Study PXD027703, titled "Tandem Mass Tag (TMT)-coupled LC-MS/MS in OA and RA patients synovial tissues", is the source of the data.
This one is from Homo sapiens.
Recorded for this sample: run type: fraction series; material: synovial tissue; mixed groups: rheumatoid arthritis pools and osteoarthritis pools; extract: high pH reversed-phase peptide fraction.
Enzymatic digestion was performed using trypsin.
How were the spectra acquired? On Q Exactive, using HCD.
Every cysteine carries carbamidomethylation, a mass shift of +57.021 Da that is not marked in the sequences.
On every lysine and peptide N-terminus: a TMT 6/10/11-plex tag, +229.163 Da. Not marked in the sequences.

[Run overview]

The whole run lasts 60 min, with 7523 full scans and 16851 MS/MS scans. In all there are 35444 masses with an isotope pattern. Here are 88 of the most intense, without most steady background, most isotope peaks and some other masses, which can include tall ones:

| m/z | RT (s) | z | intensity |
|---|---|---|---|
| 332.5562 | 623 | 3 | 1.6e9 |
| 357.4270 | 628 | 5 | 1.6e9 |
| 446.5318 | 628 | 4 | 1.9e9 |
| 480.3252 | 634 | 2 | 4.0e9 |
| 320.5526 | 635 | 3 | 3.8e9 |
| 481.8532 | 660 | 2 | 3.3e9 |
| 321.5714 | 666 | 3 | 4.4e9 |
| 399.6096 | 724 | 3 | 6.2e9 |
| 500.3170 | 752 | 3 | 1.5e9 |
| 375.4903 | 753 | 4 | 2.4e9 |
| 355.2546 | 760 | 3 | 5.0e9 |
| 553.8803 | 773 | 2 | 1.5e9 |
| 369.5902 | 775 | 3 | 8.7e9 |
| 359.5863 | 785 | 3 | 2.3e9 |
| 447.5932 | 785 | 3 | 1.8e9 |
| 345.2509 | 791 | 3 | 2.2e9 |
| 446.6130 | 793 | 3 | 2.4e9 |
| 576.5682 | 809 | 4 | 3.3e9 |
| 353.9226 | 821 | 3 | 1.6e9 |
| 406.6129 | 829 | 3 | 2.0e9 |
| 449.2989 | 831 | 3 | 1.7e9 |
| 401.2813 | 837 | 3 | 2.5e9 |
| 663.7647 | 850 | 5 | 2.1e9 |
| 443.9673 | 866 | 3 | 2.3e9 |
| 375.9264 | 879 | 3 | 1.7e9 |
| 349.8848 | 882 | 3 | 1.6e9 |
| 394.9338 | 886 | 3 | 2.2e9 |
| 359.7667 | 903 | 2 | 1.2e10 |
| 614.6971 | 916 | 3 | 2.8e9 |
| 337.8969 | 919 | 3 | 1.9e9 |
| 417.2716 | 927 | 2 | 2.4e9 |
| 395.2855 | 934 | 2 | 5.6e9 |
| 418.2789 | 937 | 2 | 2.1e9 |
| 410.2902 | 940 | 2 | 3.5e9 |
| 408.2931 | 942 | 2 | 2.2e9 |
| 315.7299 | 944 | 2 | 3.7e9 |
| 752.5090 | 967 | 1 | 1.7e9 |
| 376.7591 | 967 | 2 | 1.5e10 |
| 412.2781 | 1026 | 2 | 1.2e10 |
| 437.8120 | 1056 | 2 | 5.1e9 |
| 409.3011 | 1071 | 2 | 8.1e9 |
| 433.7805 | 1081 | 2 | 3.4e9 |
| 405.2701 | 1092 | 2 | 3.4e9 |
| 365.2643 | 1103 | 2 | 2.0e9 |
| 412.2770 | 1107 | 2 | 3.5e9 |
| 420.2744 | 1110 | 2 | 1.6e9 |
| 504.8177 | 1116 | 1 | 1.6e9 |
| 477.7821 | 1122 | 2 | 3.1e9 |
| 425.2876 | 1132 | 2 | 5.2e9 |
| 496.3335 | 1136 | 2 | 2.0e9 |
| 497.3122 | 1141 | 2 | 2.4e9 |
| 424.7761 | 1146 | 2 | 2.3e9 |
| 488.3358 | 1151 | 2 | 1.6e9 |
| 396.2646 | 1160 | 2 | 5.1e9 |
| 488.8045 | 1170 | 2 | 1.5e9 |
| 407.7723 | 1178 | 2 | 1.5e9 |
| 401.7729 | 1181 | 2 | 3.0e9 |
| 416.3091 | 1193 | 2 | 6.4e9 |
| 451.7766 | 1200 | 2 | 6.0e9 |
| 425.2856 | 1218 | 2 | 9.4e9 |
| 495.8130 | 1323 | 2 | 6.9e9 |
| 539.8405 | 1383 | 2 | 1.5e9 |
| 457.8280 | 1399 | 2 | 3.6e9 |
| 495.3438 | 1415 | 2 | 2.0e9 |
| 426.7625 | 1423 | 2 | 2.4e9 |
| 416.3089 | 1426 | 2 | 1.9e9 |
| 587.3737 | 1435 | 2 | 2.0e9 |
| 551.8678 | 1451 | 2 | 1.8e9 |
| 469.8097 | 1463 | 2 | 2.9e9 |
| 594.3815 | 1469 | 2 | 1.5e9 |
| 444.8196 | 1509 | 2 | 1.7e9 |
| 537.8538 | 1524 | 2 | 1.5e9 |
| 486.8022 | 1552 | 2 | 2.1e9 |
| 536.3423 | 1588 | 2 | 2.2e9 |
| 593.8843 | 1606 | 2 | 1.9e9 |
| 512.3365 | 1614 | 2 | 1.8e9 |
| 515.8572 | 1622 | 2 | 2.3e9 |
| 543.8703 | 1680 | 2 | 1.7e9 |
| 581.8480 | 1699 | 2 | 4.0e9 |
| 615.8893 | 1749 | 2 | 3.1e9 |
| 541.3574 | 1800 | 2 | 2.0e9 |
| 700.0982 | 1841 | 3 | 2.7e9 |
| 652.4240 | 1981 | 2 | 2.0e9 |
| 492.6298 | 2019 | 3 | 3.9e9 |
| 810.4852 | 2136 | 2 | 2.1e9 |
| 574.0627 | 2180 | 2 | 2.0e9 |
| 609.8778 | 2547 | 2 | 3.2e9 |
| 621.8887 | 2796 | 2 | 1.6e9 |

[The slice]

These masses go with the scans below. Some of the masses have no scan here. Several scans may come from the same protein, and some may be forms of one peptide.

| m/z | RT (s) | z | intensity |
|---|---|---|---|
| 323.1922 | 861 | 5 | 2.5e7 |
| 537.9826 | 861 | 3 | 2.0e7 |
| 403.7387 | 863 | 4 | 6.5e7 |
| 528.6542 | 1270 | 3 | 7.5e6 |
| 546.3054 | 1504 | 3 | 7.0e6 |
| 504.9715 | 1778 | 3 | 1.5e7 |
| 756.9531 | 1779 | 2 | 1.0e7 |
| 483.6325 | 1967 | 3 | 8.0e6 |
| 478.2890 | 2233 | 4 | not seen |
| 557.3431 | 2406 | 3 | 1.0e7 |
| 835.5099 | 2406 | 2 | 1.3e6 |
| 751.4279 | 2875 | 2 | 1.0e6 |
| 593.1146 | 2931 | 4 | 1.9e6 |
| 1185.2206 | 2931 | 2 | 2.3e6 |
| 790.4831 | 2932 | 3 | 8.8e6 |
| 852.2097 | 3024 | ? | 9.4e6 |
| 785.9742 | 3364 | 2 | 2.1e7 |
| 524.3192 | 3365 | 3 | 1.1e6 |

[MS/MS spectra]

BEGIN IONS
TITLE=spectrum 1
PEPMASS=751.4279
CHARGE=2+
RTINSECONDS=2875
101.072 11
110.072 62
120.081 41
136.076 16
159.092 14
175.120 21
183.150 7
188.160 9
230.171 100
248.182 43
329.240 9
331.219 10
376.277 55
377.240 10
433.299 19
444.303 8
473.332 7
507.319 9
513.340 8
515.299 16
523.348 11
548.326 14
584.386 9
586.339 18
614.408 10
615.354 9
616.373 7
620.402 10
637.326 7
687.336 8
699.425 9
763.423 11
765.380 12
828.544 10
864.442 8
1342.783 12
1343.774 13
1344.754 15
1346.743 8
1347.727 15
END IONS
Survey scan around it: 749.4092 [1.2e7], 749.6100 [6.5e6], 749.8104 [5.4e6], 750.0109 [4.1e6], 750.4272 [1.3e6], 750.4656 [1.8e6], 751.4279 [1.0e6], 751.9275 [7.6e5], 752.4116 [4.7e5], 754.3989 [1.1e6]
Candidate: ETVWCLPVLR
Confidence: possible, 60%
Not ruled out: REAIRQTWGR [unlikely, 5%]
More than one peptide fits the precursor and some of the fragments.
Protein: HLA class II histocompatibility antigen, DQ alpha 1 chain (HLA-DQA1, P01909), if the peptide is right
Peak labels (top candidate): imm. W = 159.09; y1 = 175.12; cleaved tag = 230.17; a1 = 331.22

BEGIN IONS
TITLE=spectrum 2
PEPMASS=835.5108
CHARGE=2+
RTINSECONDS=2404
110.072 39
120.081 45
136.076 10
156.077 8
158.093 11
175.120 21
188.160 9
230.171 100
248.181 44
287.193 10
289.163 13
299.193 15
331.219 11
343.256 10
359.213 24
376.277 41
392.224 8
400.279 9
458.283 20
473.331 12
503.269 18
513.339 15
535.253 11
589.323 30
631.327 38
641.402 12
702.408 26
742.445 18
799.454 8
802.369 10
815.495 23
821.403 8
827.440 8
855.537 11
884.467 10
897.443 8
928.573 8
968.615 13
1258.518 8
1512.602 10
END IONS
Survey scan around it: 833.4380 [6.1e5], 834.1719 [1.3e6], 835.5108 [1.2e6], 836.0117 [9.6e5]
Candidate: EVMILITGAHK
Confidence: confident, 99%
Protein: Glucosamine-6-phosphate deaminase 1 (GNPDA1, P46926) (or a close relative)
Peak labels: imm. H = 110.07; cleaved tag = 230.17; a1 = 331.22; b1 = 359.21; y1 = 376.28; b2 = 458.28; y2 = 513.34; b3 = 589.32; y4 = 641.40; b4 = 702.41; y5 = 742.45; b5 = 815.50; y6 = 855.54; b6 = 928.57; y7 = 968.62

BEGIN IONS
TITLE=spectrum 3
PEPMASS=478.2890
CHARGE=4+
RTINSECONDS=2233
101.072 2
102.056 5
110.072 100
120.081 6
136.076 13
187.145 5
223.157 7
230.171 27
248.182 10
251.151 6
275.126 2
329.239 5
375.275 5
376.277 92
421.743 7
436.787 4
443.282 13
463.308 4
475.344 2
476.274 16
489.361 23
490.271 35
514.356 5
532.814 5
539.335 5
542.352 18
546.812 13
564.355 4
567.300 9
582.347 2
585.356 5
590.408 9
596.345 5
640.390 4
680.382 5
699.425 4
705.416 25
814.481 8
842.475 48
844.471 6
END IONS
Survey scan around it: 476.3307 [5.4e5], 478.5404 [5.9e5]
Candidate: VNVYHHLVETLK
Confidence: confident, 99%
Protein: Glutathione hydrolase 5 proenzyme (GGT5, P36269)
Peak labels: imm. E = 102.06; imm. H = 110.07; imm. Y = 136.08; int. HL-28 = 223.16; cleaved tag = 230.17; int. HL = 251.15; int. HH = 275.13; b1 = 329.24; y1 = 376.28; b5^2 = 421.74; b2 = 443.28; y2 = 489.36; b6^2 = 490.27; a3 = 514.36; b3 = 542.35; b7^2 = 546.81; y3 = 590.41; b8^2 = 596.35; b4 = 705.42; a5 = 814.48; b5 = 842.48

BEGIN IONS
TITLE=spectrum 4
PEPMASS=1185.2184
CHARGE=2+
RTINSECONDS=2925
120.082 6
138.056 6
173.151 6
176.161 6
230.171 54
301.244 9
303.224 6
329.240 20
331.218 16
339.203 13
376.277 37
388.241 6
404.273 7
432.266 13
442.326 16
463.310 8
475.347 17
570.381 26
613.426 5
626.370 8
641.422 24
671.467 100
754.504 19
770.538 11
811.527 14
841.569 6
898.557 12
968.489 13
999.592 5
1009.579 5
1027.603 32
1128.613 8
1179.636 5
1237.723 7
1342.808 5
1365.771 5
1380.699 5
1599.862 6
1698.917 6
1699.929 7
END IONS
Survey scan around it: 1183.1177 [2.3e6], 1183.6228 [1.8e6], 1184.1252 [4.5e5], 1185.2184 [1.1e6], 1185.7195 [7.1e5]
Candidate: VLQALGSEPIQYAVPVVK
Confidence: confident, 99%
Protein: Unconventional myosin-Ic (MYO1C, O00159)
Peak labels: cleaved tag = 230.17; a1 = 301.24; b1 = 329.24; int. PIQ = 339.20; y1 = 376.28; b2 = 442.33; y2 = 475.35; b3 = 570.38; a4 = 613.43; b4 = 641.42; y4 = 671.47; b5 = 754.50; y5 = 770.54; b6 = 811.53; y6 = 841.57; b7 = 898.56; b8-18 = 1009.58; b8 = 1027.60; b10 = 1237.72

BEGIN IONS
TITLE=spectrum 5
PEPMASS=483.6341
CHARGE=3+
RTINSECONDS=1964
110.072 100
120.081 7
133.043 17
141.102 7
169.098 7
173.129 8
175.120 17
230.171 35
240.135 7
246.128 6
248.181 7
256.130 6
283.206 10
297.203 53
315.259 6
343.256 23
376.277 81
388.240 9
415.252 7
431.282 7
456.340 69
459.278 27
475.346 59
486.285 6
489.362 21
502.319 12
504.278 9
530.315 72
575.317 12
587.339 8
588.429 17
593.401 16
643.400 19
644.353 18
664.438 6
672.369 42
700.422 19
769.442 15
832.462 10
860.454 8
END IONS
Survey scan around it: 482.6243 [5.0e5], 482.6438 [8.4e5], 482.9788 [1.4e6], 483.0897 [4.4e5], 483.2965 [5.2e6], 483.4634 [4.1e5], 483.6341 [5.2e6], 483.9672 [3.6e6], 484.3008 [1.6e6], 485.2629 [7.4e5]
Candidate: LIHALPASLER
Confidence: confident, 99%
Protein: fMet-Leu-Phe receptor (FPR1, P21462)
Peak labels: imm. H = 110.07; y1 = 175.12; cleaved tag = 230.17; int. PAS = 256.13; b3^2 = 297.20; a1 = 315.26; b1 = 343.26; b2 = 456.34; y4 = 504.28; y5 = 575.32; b3 = 593.40; b4 = 664.44; y6 = 672.37

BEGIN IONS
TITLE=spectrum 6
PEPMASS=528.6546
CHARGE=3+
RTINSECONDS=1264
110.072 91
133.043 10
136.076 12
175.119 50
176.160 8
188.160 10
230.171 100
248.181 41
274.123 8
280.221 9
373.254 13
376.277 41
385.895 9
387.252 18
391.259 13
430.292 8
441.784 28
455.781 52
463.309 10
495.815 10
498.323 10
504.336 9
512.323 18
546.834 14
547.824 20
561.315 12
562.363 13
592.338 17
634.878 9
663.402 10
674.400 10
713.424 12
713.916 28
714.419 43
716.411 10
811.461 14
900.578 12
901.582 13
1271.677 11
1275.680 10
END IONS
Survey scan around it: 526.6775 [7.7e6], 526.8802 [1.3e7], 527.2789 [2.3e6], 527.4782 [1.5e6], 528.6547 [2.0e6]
Candidate: KGEHICLIR
Confidence: confident, 99%
Protein: Vinexin (SORBS3, O60504)
Peak labels: imm. H = 110.07; imm. C(cam) = 133.04; y1 = 175.12; cleaved tag = 230.17; b3^2 = 387.25; b4^2 = 455.78; b5^2 = 512.32; y4 = 561.32; b6^2 = 592.34; y5 = 674.40; y6 = 811.46

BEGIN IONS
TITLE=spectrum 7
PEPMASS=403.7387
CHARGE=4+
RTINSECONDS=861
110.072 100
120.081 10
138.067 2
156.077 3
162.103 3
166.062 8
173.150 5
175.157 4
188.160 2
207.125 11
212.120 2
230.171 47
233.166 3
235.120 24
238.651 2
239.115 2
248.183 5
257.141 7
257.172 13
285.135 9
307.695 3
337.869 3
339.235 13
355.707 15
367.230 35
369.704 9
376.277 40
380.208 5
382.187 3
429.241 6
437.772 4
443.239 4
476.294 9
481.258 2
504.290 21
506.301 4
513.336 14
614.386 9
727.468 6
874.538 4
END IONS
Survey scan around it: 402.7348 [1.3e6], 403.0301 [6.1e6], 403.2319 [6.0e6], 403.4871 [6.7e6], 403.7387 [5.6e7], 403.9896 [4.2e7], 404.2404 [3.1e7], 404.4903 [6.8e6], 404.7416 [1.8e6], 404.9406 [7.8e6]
Candidate: HHPHFLTHK
Confidence: confident, 99%
Protein: Unconventional myosin-Ic (MYO1C, O00159)
Peak labels: imm. H = 110.07; imm. F = 120.08; int. HP-28 = 207.13; cleaved tag = 230.17; int. HP = 235.12; int. TH = 239.12; int. HF-28 = 257.14; y2^2 = 257.17; int. HF = 285.14; y3^2 = 307.70; y6^3 = 337.87; a1 = 339.24; b1 = 367.23; b4^2 = 369.70; y1 = 376.28; int. PHF = 382.19; y5^2 = 437.77; b5^2 = 443.24; a2 = 476.29; b2 = 504.29; y6^2 = 506.30; y2 = 513.34; y3 = 614.39; y4 = 727.47; y5 = 874.54

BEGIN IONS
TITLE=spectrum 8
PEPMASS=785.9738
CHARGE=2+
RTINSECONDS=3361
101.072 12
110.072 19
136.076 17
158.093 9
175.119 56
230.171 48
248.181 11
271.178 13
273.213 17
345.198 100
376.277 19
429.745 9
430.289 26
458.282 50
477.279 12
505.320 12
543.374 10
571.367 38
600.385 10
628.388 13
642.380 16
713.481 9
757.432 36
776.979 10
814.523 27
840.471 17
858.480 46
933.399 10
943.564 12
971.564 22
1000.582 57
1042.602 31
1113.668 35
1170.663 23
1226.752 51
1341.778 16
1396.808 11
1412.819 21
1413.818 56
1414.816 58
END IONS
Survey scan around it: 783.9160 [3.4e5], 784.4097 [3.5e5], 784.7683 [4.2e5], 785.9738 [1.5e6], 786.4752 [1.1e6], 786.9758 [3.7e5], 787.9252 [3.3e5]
Candidate: DLLGETLAQLIR
Confidence: confident, 99%
Protein: Glutathione hydrolase 5 proenzyme (GGT5, P36269)
Peak labels: imm. Q = 101.07; y1-17 = 158.09; y1 = 175.12; cleaved tag = 230.17; y2-17 = 271.18; b1 = 345.20; a2 = 430.29; b2 = 458.28; a3 = 543.37; b3 = 571.37; y5 = 600.39; b4 = 628.39; b5 = 757.43; y7 = 814.52; b6-18 = 840.47; b6 = 858.48; y8 = 943.56; b7 = 971.56; y9 = 1000.58; b8 = 1042.60; y10 = 1113.67; b9 = 1170.66; y11 = 1226.75

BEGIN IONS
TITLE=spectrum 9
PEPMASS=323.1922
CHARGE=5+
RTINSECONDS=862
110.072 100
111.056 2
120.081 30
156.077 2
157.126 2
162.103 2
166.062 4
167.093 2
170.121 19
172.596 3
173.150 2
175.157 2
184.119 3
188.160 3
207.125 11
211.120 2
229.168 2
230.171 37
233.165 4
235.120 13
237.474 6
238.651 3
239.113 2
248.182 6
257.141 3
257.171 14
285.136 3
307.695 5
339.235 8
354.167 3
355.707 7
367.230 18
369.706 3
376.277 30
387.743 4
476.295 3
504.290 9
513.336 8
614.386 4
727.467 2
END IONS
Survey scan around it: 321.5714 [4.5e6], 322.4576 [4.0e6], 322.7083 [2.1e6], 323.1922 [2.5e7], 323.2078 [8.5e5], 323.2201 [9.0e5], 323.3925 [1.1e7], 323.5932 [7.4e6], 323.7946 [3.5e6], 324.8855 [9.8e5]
Same neutral mass as scan 7, in a different charge state and at about the same time. Recurring here: scan 7's b2, b4^2, y1, y2, y2^2, y3, y3^2 and y4.
Candidate: HHPHFLTHK
Confidence: confident, 99%
Protein: Unconventional myosin-Ic (MYO1C, O00159)
Peak labels: imm. H = 110.07; imm. F = 120.08; b1^2 = 184.12; int. HP-28 = 207.13; int. TH-28 = 211.12; cleaved tag = 230.17; int. HP = 235.12; int. TH = 239.11; int. HF-28 = 257.14; y2^2 = 257.17; int. HF = 285.14; y3^2 = 307.70; a1 = 339.24; b1 = 367.23; b4^2 = 369.71; y1 = 376.28; a2 = 476.30; b2 = 504.29; y2 = 513.34; y3 = 614.39; y4 = 727.47

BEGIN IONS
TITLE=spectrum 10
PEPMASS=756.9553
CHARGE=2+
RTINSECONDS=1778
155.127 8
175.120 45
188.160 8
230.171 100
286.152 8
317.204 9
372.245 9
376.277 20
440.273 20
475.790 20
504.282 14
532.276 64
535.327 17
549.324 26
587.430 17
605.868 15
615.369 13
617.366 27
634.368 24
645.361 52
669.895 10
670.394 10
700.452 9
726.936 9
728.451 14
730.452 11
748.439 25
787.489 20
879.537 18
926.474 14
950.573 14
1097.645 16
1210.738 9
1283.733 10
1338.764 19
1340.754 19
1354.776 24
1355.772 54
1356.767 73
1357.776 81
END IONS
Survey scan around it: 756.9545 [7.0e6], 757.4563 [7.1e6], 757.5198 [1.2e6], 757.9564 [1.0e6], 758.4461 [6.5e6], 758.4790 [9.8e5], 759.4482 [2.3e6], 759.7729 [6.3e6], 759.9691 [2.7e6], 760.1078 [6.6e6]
Candidate: KYEAFLQR
Confidence: confident, 99%
Protein: Unconventional myosin-Ic (MYO1C, O00159)
Peak labels: y1 = 175.12; cleaved tag = 230.17; y2-17 = 286.15; b4^2 = 475.79; b5^2 = 549.32; b1 = 587.43; b6^2 = 605.87; y5 = 634.37; b7^2 = 669.90; b7^2 M+1 = 670.39; precursor-17^2 = 748.44; b3 = 879.54; y7 = 926.47; b4 = 950.57; b5 = 1097.65; b6 = 1210.74

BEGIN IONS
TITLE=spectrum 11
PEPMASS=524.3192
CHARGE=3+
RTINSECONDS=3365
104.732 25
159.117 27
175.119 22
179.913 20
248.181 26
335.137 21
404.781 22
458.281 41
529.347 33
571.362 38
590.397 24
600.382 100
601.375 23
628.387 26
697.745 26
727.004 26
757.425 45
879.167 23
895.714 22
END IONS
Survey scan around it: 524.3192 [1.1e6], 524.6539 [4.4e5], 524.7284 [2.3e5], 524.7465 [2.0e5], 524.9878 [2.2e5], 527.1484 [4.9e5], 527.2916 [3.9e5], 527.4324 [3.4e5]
Same neutral mass as scan 8, in a different charge state and at about the same time. Recurring here: scan 8's b2, b3, b4, b5, y1 and y5.
Candidate: DLLGETLAQLIR
Confidence: confident, 99%
Protein: Glutathione hydrolase 5 proenzyme (GGT5, P36269)
Peak labels: y1 = 175.12; b2 = 458.28; y4 = 529.35; b3 = 571.36; y5 = 600.38; b4 = 628.39; b5 = 757.43

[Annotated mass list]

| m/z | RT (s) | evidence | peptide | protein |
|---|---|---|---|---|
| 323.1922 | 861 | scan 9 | HHPHFLTHK | MYO1C |
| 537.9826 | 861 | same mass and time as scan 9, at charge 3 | HHPHFLTHK | MYO1C |
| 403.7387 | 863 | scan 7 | HHPHFLTHK | MYO1C |
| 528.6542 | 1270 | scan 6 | KGEHICLIR | SORBS3 |
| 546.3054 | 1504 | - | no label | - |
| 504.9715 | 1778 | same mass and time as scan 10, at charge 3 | KYEAFLQR | MYO1C |
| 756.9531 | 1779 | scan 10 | KYEAFLQR | MYO1C |
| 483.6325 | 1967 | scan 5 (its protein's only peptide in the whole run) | LIHALPASLER | FPR1 (rests on one peptide) |
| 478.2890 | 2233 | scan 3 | VNVYHHLVETLK | GGT5 |
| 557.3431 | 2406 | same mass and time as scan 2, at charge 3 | EVMILITGAHK | GNPDA1 (or a close relative) |
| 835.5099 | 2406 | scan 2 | EVMILITGAHK | GNPDA1 (or a close relative) |
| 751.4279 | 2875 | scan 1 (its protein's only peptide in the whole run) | ETVWCLPVLR (uncertain) | HLA-DQA1, if the peptide is right (rests on one peptide) |
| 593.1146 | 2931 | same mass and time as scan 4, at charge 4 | VLQALGSEPIQYAVPVVK | MYO1C |
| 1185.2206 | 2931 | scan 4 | VLQALGSEPIQYAVPVVK | MYO1C |
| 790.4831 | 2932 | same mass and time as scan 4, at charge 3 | VLQALGSEPIQYAVPVVK | MYO1C |
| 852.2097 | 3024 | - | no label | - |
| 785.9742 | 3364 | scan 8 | DLLGETLAQLIR | GGT5 |
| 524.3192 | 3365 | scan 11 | DLLGETLAQLIR | GGT5 |

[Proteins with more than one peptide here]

- Scans 3, 8 and 11: 2 peptides of Glutathione hydrolase 5 proenzyme (GGT5, P36269). These scans cover residues 316-327 and 351-362 of its 586 residues.
- Scans 4, 7, 9 and 10: 3 peptides of Unconventional myosin-Ic (MYO1C, O00159). These scans cover residues 519-527, 667-674 and 910-927 of its 1063 residues.